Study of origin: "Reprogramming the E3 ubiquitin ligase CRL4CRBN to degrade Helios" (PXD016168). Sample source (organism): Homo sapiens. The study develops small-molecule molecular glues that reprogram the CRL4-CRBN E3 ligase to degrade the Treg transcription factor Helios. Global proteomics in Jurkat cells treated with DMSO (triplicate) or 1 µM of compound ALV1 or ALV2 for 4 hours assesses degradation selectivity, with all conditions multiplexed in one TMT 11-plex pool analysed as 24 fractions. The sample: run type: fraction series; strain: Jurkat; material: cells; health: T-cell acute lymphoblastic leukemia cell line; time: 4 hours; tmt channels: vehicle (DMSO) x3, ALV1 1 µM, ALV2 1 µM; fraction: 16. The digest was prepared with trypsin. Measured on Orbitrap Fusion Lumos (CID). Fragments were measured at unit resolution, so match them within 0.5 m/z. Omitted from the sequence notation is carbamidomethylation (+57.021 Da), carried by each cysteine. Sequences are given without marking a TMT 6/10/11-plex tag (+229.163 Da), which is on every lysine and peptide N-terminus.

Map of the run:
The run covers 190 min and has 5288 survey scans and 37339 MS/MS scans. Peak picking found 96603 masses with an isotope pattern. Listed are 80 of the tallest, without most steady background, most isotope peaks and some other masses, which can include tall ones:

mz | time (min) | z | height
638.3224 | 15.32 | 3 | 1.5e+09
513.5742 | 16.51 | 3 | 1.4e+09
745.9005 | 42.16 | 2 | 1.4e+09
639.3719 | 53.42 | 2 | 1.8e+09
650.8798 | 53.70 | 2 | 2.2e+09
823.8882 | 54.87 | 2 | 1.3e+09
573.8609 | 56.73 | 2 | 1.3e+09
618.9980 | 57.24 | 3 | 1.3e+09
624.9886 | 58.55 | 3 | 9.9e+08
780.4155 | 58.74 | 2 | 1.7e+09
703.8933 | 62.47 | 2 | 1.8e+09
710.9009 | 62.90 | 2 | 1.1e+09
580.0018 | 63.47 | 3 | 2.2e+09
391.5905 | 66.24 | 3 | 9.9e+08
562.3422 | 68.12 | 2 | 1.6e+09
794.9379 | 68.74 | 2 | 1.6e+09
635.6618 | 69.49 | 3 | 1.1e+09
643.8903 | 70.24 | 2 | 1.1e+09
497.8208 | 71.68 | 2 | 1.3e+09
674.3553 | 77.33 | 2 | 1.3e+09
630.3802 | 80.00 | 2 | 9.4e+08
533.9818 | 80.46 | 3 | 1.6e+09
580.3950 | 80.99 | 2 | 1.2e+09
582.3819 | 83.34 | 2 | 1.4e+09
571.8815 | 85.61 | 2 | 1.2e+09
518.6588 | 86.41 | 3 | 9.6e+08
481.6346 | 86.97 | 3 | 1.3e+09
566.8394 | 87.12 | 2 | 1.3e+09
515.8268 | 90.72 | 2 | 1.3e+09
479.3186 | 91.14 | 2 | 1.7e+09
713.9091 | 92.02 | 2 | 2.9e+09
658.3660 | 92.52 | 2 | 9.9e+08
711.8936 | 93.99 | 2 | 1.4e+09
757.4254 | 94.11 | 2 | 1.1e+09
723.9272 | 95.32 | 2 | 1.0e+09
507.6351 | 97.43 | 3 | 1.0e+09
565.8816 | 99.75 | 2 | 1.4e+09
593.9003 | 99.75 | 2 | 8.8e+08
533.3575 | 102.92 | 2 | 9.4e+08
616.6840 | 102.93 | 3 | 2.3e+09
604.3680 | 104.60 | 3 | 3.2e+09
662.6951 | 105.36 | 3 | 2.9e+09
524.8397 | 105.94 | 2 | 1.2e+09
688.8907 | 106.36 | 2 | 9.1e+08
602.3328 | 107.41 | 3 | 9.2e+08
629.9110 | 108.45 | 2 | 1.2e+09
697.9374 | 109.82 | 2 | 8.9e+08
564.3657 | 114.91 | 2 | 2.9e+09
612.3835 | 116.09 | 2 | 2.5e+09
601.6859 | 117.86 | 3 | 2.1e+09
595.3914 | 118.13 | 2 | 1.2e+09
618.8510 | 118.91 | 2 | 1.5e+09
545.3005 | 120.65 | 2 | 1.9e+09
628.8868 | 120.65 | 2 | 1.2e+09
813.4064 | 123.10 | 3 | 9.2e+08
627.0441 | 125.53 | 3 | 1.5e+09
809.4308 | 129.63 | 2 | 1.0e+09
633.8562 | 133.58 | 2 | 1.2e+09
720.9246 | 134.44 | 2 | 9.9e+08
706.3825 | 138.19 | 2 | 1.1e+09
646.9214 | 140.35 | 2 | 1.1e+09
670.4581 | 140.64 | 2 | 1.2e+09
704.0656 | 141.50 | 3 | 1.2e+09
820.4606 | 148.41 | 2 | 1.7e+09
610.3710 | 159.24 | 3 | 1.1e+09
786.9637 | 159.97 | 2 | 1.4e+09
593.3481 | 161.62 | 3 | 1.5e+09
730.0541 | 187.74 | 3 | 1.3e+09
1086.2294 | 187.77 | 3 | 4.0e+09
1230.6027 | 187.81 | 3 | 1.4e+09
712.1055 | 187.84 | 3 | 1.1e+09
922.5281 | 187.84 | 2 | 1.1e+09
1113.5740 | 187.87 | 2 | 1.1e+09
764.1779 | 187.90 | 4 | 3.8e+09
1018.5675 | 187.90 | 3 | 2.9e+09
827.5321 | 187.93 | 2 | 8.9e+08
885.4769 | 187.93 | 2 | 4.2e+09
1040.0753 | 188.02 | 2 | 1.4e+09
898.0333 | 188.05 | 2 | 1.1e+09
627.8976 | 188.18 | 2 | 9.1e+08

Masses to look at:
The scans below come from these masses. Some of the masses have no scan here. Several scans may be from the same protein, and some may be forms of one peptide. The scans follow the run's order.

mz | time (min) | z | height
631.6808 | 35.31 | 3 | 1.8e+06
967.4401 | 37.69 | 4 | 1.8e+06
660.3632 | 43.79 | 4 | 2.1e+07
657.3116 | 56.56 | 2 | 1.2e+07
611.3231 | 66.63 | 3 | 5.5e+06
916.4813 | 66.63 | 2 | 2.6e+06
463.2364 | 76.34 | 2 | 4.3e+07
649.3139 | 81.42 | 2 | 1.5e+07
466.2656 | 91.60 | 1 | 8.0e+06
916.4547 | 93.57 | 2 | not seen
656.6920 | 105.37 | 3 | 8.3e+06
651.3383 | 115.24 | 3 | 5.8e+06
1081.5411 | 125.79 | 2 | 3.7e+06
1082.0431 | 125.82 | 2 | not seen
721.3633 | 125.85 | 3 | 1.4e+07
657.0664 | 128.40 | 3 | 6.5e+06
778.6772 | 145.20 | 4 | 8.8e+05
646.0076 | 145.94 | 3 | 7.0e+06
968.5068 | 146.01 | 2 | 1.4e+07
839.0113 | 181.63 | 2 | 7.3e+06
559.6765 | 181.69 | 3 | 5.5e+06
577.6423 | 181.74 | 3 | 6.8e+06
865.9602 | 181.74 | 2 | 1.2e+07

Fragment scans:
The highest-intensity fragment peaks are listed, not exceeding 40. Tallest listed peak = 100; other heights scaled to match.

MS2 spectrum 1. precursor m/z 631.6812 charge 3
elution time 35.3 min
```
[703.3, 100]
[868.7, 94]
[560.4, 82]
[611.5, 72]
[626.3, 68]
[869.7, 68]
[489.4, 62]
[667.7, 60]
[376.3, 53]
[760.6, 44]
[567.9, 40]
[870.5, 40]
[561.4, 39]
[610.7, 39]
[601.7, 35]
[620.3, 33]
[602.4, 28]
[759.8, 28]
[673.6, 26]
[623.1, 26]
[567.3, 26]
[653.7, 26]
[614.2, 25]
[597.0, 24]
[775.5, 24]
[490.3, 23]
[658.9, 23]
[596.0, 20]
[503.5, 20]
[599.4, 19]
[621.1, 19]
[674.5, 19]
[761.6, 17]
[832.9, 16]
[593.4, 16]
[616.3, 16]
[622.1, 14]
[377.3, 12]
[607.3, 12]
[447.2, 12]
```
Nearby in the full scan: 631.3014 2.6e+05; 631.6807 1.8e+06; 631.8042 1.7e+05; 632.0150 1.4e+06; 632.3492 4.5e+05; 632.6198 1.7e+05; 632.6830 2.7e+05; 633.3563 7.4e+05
Best candidate: DRECQSQSLALK
Est. probability: 0.99
Source protein: Zinc finger protein 8 (ZNF8, P17098)
Labelled peaks: 703.3 = b10²⁺, 560.4 = y3, 489.4 = y2, 667.7 = b9²⁺, 376.3 = y1, 760.6 = y5, 561.4 = y3 iso1, 610.7 = b8²⁺, 673.6 = y4, 567.3 = b7²⁺, 490.3 = y2 iso1, 503.5 = b6²⁺, 761.6 = y5 iso1, 377.3 = y1 iso1

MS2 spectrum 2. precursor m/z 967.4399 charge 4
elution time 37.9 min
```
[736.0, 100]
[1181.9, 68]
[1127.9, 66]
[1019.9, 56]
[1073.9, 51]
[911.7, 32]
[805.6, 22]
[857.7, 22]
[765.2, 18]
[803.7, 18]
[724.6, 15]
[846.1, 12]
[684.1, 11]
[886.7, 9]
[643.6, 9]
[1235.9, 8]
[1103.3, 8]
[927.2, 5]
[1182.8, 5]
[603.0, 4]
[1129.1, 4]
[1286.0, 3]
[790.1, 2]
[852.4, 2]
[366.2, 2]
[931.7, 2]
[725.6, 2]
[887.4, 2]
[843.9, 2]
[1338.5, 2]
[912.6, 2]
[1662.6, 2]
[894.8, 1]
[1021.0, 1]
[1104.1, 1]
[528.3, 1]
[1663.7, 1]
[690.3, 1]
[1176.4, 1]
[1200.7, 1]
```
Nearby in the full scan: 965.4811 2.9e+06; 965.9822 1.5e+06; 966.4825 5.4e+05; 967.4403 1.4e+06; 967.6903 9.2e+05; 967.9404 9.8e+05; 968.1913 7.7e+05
Best candidate: unassigned

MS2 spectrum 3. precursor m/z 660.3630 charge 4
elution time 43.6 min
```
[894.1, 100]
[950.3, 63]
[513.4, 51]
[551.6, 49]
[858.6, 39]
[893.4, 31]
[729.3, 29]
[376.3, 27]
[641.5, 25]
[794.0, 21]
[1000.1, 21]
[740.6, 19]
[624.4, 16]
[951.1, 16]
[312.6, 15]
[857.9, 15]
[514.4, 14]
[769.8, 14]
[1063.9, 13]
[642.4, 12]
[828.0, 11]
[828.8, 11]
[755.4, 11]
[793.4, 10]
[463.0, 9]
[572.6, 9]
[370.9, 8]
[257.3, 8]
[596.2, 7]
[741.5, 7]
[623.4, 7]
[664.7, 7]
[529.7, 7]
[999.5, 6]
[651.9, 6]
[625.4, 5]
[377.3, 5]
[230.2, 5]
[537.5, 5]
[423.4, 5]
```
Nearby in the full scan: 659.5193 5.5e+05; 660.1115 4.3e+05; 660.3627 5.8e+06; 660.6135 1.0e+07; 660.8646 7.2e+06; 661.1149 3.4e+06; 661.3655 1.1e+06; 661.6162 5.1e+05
Best candidate: KEEQQPEEEEALVQHK
Est. probability: 0.99
Source protein: WD repeat-containing protein 91 (WDR91, A4D1P6)
Labelled peaks: 950.3 = b12²⁺, 513.4 = y2, 551.6 = b5²⁺, 893.4 = b11²⁺, 729.3 = b8²⁺, 376.3 = y1, 641.5 = y3, 740.6 = y4, 624.4 = y3-NH3, 857.9 = b10²⁺, 514.4 = y2 iso1, 769.8 = y11²⁺, 1063.9 = b14²⁺, 642.4 = y3 iso1, 755.4 = b15³⁺, 793.4 = b9²⁺, 463.0 = y6²⁺, 370.9 = y4²⁺, 257.3 = y2²⁺, 741.5 = y4 iso1, 623.4 = y3-H2O, 664.7 = b7²⁺, 999.5 = b13²⁺, 625.4 = y3-NH3 iso1, 377.3 = y1 iso1, 423.4 = b3²⁺

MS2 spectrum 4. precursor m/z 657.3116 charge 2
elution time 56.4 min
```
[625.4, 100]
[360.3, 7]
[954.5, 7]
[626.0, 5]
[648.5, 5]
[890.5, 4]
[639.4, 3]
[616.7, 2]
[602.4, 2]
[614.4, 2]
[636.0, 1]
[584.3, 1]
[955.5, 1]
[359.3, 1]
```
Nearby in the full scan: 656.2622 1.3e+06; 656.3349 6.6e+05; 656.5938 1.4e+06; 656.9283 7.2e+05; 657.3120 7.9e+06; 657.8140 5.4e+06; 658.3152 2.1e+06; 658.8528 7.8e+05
Best candidate: EFWM[Oxidation]DANR
Est. probability: 0.90
Source protein: Erbin (ERBIN, Q96RT1)
Labelled peaks: 360.3 = y3, 954.5 = b5, 648.5 = p-H2O²⁺, 359.3 = b1

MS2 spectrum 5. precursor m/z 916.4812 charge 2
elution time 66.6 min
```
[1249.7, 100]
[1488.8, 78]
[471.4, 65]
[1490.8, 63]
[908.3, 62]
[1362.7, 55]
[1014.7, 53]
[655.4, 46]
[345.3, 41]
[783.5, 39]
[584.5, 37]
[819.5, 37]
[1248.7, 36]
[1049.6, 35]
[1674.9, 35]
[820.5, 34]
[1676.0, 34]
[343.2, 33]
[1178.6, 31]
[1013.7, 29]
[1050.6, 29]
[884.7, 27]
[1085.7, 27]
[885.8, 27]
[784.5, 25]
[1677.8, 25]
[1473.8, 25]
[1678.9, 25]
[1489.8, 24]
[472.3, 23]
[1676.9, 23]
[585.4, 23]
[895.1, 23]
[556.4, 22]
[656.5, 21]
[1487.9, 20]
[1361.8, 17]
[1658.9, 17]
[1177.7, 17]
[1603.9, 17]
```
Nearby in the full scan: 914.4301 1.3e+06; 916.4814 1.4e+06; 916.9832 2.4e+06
Best candidate: LQLAQTEACQDVAR
Est. probability: 0.99
Source protein: Consortin (CNST, Q6PJW8)
Labelled peaks: 471.4 = b2, 655.4 = b4, 345.3 = y3, 783.5 = b5, 584.5 = b3, 819.5 = y7, 1248.7 = y11, 1049.6 = y9, 343.2 = b1, 1013.7 = b7, 1050.6 = y9 iso1, 884.7 = b6, 784.5 = b5 iso1, 1489.8 = y13, 472.3 = b2 iso1, 556.4 = a3, 656.5 = b4 iso1, 1487.9 = b11, 1361.8 = y12, 1177.7 = y10

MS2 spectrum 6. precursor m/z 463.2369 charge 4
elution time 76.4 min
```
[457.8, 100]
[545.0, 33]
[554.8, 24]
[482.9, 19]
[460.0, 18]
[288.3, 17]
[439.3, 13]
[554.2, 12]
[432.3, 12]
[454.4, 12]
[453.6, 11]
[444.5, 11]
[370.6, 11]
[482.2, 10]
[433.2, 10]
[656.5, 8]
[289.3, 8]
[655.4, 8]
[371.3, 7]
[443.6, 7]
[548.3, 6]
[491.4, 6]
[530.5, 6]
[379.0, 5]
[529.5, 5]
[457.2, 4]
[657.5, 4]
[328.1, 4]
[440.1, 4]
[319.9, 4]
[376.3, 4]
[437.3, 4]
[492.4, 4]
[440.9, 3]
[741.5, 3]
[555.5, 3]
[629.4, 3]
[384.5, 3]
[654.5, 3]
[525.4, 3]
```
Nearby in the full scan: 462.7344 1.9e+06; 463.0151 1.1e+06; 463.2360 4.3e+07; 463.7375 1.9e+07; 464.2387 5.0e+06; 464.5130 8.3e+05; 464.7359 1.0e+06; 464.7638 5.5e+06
Best candidate: no peptide assigned

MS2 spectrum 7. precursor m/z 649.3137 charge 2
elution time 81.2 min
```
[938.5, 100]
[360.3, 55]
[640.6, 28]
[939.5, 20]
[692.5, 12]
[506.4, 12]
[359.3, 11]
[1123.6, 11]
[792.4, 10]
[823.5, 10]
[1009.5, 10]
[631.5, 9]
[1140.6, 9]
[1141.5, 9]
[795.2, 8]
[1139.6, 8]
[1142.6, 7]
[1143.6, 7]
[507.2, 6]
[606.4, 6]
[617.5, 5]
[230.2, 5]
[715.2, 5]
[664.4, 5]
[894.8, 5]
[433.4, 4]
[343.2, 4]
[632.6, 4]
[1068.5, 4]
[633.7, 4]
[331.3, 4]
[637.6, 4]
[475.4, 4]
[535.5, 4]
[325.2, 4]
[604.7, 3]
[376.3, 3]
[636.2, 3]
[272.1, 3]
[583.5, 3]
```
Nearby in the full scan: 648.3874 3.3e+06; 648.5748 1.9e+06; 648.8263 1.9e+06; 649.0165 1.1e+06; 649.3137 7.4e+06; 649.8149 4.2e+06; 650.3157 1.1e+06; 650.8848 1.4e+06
Compared with scan 4, the neutral mass is about 16.00 Da lighter. Shared peaks include scan 4's b1 and y3. Moved by the same mass: that scan's b5 to 938.5.
Best candidate: EFWMDANR
Est. probability: 0.99
Source protein: Erbin (ERBIN, Q96RT1)
Labelled peaks: 938.5 = b5, 360.3 = y3, 640.6 = p-H2O²⁺, 939.5 = y7, 692.5 = b3, 506.4 = b2, 359.3 = b1, 1123.6 = b7, 792.4 = y6, 823.5 = b4, 1009.5 = b6, 606.4 = y5, 664.4 = a3, 343.2 = y3-NH3, 331.3 = a1, 475.4 = y4, 272.1 = y2-NH3

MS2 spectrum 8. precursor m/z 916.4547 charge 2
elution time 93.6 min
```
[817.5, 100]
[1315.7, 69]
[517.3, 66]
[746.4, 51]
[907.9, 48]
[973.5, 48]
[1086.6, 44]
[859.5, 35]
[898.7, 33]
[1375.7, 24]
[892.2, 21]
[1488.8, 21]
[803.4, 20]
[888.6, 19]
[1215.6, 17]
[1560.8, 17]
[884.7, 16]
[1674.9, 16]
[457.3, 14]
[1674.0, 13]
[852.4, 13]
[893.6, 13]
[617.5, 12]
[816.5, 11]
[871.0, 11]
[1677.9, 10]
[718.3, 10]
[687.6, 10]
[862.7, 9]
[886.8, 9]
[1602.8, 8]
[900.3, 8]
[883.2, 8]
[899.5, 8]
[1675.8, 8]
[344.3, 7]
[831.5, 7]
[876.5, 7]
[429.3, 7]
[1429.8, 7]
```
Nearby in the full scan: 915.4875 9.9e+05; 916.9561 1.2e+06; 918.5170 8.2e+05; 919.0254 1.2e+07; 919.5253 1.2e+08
Best candidate: NLCEININDNMPR
Est. probability: 0.99
Source protein: WD repeat-containing protein 91 (WDR91, A4D1P6)
Labelled peaks: 1315.7 = b9, 517.3 = y4, 746.4 = y6, 907.9 = p-H2O²⁺, 973.5 = y8, 1086.6 = y9, 859.5 = y7, 1375.7 = y11, 1488.8 = y12, 1215.6 = y10, 1560.8 = b11, 457.3 = b2, 617.5 = b3, 718.3 = a4, 344.3 = b1, 831.5 = a5, 429.3 = a2, 1429.8 = b10

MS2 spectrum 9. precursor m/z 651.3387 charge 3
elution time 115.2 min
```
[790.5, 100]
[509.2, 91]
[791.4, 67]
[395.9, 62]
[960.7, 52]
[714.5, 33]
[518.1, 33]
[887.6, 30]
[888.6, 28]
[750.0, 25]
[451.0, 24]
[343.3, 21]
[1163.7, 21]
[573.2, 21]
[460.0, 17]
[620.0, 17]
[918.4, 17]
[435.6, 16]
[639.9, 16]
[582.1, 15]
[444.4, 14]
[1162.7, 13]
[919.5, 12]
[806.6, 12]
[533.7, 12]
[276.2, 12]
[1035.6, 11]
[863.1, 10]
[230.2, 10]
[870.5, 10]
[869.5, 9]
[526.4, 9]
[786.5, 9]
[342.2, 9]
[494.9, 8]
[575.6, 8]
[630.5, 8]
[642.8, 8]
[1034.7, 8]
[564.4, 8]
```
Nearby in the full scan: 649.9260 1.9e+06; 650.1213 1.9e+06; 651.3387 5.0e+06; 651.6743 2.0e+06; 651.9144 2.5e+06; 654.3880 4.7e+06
Best candidate: LITNDTFQPEIM[Oxidation]ER
Est. probability: 0.99
Source protein: Erbin (ERBIN, Q96RT1)
Labelled peaks: 790.5 = y6, 509.2 = b7-H2O²⁺, 395.9 = y6²⁺, 518.1 = b7²⁺, 887.6 = b6, 343.3 = b1, 460.0 = y7²⁺, 918.4 = y7, 582.1 = b8²⁺, 444.4 = b6²⁺, 1162.7 = b8, 919.5 = y7 iso1, 533.7 = y8²⁺, 870.5 = b6-NH3, 869.5 = b6-H2O, 786.5 = b5, 630.5 = b9²⁺, 1034.7 = b7, 564.4 = y4

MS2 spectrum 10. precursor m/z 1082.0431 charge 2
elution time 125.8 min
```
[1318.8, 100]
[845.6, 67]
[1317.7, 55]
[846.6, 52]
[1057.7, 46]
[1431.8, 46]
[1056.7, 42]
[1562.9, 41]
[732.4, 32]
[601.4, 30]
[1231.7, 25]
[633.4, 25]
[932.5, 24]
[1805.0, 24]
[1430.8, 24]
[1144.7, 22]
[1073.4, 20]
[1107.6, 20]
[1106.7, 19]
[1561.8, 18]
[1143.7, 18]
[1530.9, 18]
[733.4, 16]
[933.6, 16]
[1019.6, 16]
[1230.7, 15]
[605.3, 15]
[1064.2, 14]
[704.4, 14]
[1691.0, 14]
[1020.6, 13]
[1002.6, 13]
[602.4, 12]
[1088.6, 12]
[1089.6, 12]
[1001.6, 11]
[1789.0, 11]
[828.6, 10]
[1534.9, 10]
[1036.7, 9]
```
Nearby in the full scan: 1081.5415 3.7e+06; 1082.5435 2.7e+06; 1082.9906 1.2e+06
Best candidate: ENCVLSSSPNPFPEISR with an M+1 precursor
Est. probability: 0.98
Source protein: Zinc finger protein 8 (ZNF8, P17098)
Labelled peaks: 845.6 = y7 or b5, 1317.7 = y12, 1056.7 = y9, 732.4 = b4, 601.4 = y5, 633.4 = b3, 932.5 = b6, 1430.8 = y13, 1073.4 = p-NH3²⁺, 1106.7 = b8, 1561.8 = b12, 1143.7 = y10, 733.4 = b4 iso1, 933.6 = b6 iso1, 1019.6 = b7, 1230.7 = y11, 605.3 = a3, 704.4 = a4, 1020.6 = b7 iso1, 1002.6 = b7-NH3, 602.4 = y5 iso1, 1088.6 = b8-H2O, 1001.6 = b7-H2O, 828.6 = y7-NH3 or b5-NH3

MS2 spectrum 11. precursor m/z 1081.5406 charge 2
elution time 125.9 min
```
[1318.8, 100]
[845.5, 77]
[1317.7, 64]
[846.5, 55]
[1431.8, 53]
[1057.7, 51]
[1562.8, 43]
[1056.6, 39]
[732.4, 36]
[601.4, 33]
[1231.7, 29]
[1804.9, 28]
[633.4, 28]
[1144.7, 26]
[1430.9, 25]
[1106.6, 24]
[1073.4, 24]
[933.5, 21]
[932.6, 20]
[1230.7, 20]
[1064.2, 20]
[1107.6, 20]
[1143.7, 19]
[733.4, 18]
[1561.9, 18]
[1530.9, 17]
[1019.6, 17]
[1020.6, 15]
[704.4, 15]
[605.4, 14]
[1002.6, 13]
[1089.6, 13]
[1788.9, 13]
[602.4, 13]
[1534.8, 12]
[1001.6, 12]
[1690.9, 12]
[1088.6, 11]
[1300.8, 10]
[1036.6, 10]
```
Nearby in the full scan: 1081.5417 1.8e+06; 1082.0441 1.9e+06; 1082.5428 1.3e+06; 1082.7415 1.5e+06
Best candidate: ENCVLSSSPNPFPEISR
Est. probability: 0.99
Source protein: Zinc finger protein 8 (ZNF8, P17098)
Labelled peaks: 845.5 = y7 or b5, 1317.7 = y12, 1056.6 = y9, 732.4 = b4, 601.4 = y5, 633.4 = b3, 1430.9 = y13, 1106.6 = b8, 932.6 = b6, 1230.7 = y11, 1107.6 = b8 iso1, 1143.7 = y10, 733.4 = b4 iso1, 1561.9 = b12, 1019.6 = b7, 704.4 = a4, 605.4 = a3, 1002.6 = b7-NH3, 1089.6 = b8-NH3, 602.4 = y5 iso1, 1001.6 = b7-H2O, 1088.6 = b8-H2O, 1300.8 = b10-NH3 or y12-NH3

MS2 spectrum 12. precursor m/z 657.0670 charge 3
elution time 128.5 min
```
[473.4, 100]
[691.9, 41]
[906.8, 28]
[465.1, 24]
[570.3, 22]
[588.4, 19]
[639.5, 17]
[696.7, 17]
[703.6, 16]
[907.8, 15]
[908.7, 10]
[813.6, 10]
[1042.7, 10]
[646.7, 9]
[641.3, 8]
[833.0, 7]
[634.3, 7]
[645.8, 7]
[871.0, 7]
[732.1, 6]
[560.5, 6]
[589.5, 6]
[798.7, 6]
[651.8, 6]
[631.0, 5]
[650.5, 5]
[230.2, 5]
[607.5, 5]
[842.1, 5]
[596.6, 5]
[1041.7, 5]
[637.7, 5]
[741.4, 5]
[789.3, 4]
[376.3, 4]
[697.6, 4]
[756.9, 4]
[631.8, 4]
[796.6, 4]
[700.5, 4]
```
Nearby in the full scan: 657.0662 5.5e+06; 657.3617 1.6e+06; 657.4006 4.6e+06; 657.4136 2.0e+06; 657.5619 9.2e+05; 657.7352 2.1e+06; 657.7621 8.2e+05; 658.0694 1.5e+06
Best candidate: DLLKPIQDVNSLR
Est. probability: 0.98
Source protein: Lysine-specific demethylase 3A (KDM3A, Q9Y4C1)
Labelled peaks: 691.9 = b8²⁺, 465.1 = b4²⁺, 570.3 = y5-H2O or b6²⁺, 588.4 = y5, 703.6 = y6, 732.1 = b9-H2O²⁺, 589.5 = y5 iso1, 1041.7 = y9

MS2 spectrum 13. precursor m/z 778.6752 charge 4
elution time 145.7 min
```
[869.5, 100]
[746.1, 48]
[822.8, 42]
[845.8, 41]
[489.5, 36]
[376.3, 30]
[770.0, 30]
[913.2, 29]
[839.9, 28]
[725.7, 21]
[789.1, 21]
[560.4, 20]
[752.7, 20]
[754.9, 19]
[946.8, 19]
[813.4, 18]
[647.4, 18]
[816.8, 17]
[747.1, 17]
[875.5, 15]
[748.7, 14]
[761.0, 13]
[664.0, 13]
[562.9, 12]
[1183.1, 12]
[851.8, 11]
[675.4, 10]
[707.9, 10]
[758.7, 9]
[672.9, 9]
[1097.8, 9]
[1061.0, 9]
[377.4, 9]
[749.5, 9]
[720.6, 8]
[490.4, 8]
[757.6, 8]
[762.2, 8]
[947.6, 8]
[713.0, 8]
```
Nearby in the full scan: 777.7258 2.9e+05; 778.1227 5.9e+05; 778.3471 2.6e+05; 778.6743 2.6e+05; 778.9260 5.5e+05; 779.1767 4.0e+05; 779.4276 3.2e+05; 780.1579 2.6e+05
Best candidate: EASVHIQLEGRPSILEMDETSALK
Est. probability: 0.90
Source protein: Integrin alpha-4 (ITGA4, P13612)
Labelled peaks: 746.1 = b18³⁺, 822.8 = b20³⁺, 489.5 = y2, 376.3 = y1, 725.7 = b11²⁺, 789.1 = b19³⁺, 560.4 = y3, 647.4 = y4 or b10²⁺, 875.5 = b22³⁺, 748.7 = y5, 851.8 = b21³⁺, 1061.0 = b17²⁺, 490.4 = y2 iso1

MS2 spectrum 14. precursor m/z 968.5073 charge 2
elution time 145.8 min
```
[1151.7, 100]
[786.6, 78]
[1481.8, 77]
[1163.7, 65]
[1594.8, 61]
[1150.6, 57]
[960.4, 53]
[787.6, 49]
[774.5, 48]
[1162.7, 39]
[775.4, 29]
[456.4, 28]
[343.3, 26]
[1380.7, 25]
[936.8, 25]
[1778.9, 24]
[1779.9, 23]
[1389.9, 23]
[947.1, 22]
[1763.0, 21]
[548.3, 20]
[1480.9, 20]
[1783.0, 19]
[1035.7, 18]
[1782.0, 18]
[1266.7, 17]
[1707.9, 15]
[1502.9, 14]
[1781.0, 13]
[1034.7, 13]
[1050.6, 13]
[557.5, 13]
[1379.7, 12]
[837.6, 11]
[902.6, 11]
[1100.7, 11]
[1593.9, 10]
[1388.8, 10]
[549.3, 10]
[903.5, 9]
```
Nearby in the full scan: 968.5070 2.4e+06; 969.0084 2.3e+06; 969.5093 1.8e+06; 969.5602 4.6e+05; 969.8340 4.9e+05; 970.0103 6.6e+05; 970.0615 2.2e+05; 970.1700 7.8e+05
Relative to scan 9, the neutral mass is about 15.99 Da lighter. Recurring here: scan 9's b1, b5, b7 and b8. Shifted by that mass: that scan's y4 to 548.3, y6 to 774.5, y7 to 902.6.
Best candidate: LITNDTFQPEIMER
Est. probability: 0.99
Source protein: Erbin (ERBIN, Q96RT1)
Labelled peaks: 786.6 = b5, 1150.6 = y9, 960.4 = p-NH3²⁺, 787.6 = b5 iso1, 774.5 = y6, 1162.7 = b8, 775.4 = y6 iso1, 456.4 = b2, 343.3 = b1, 548.3 = y4, 1480.9 = y12, 1034.7 = b7, 557.5 = b3, 1379.7 = y11, 902.6 = y7, 1593.9 = y13, 1388.8 = b10

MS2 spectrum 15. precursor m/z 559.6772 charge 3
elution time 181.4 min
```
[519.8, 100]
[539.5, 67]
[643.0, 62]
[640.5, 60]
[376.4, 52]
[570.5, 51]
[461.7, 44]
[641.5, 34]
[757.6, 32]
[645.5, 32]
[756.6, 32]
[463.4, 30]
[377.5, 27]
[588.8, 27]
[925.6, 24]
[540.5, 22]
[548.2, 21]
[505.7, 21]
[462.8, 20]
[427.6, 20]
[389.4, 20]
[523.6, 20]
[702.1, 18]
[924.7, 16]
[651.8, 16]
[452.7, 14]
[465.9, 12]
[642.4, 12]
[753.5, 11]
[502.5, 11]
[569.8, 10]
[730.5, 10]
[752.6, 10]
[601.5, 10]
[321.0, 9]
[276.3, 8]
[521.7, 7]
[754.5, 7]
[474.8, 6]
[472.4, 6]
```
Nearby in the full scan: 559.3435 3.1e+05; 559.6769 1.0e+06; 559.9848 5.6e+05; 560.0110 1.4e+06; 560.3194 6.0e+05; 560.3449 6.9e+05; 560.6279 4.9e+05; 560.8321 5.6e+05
Best candidate: IVQWPAITYK
Est. probability: 0.99
Source protein: Lysine-specific demethylase 3A (KDM3A, Q9Y4C1)
Labelled peaks: 519.8 = b7²⁺, 539.5 = y2, 640.5 = y3, 376.4 = y1, 570.5 = b3, 461.7 = y6²⁺, 756.6 = b4, 540.5 = y2 iso1, 427.6 = b5²⁺, 924.7 = b6, 651.8 = b9²⁺, 753.5 = y4, 569.8 = b8²⁺, 321.0 = y3²⁺

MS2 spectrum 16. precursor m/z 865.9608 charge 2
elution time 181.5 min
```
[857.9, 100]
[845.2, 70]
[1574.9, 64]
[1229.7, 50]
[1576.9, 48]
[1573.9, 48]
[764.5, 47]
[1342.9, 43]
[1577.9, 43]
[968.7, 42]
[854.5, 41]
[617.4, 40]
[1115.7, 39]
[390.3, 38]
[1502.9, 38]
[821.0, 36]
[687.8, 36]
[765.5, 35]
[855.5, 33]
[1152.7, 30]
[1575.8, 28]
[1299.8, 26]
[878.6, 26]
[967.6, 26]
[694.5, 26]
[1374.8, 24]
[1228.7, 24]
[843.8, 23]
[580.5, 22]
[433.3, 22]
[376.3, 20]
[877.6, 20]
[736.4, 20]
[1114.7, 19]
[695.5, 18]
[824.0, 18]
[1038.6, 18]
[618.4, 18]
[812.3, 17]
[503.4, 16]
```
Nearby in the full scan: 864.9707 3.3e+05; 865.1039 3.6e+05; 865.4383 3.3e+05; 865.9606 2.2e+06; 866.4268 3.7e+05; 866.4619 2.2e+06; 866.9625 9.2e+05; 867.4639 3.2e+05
Best candidate: CLNFLCNFGK
Est. probability: 0.99
Source protein: Integrin alpha-4 (ITGA4, P13612)
Labelled peaks: 764.5 = b4, 854.5 = y5, 617.4 = b3, 390.3 = b1, 967.6 = y6, 694.5 = y4, 1228.7 = y8, 580.5 = y3, 433.3 = y2, 376.3 = y1, 877.6 = b5, 736.4 = a4, 1114.7 = y7, 618.4 = b3 iso1, 503.4 = b2

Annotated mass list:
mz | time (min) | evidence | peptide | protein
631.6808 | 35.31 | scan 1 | DRECQSQSLALK | ZNF8
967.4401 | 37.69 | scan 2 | no label | -
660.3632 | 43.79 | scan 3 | KEEQQPEEEEALVQHK | WDR91
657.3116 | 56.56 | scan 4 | EFWM[Oxidation]DANR | ERBIN
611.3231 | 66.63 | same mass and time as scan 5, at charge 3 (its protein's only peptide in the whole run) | LQLAQTEACQDVAR | CNST (rests on one peptide)
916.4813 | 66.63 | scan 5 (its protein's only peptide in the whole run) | LQLAQTEACQDVAR | CNST (rests on one peptide)
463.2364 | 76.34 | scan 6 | no label | -
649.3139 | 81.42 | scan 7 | EFWMDANR | ERBIN
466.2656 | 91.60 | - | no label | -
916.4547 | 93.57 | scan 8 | NLCEININDNMPR | WDR91
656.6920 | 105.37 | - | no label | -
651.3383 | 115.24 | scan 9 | LITNDTFQPEIM[Oxidation]ER | ERBIN
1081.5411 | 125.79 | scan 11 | ENCVLSSSPNPFPEISR | ZNF8
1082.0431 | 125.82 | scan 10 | ENCVLSSSPNPFPEISR with an M+1 precursor | ZNF8
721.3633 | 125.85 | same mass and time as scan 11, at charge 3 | ENCVLSSSPNPFPEISR | ZNF8
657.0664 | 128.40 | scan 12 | DLLKPIQDVNSLR | KDM3A
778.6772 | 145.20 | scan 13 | EASVHIQLEGRPSILEMDETSALK | ITGA4
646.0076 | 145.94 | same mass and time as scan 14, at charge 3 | LITNDTFQPEIMER | ERBIN
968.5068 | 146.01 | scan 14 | LITNDTFQPEIMER | ERBIN
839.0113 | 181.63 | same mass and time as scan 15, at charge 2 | IVQWPAITYK | KDM3A
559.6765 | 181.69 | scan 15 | IVQWPAITYK | KDM3A
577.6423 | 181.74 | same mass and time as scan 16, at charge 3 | CLNFLCNFGK | ITGA4
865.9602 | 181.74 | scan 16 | CLNFLCNFGK | ITGA4

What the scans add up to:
- Scans 1, 10 and 11: 2 peptides of Zinc finger protein 8 (ZNF8, P17098). These scans cover residues 140-151 and 180-196 of its 575 residues.
- Scans 3 and 8: 2 peptides of WD repeat-containing protein 91 (WDR91, A4D1P6). These scans cover residues 211-226 and 485-497 of its 747 residues.
- Scans 4, 7, 9 and 14: 2 peptides of Erbin (ERBIN, Q96RT1). These scans cover residues 211-218 and 770-783 of its 1412 residues.
- Scans 12 and 15: 2 peptides of Lysine-specific demethylase 3A (KDM3A, Q9Y4C1). These scans cover residues 108-117 and 145-157 of its 1321 residues.
- Scans 13 and 16: 2 peptides of Integrin alpha-4 (ITGA4, P13612). These scans cover residues 897-906 and 912-935 of its 1032 residues.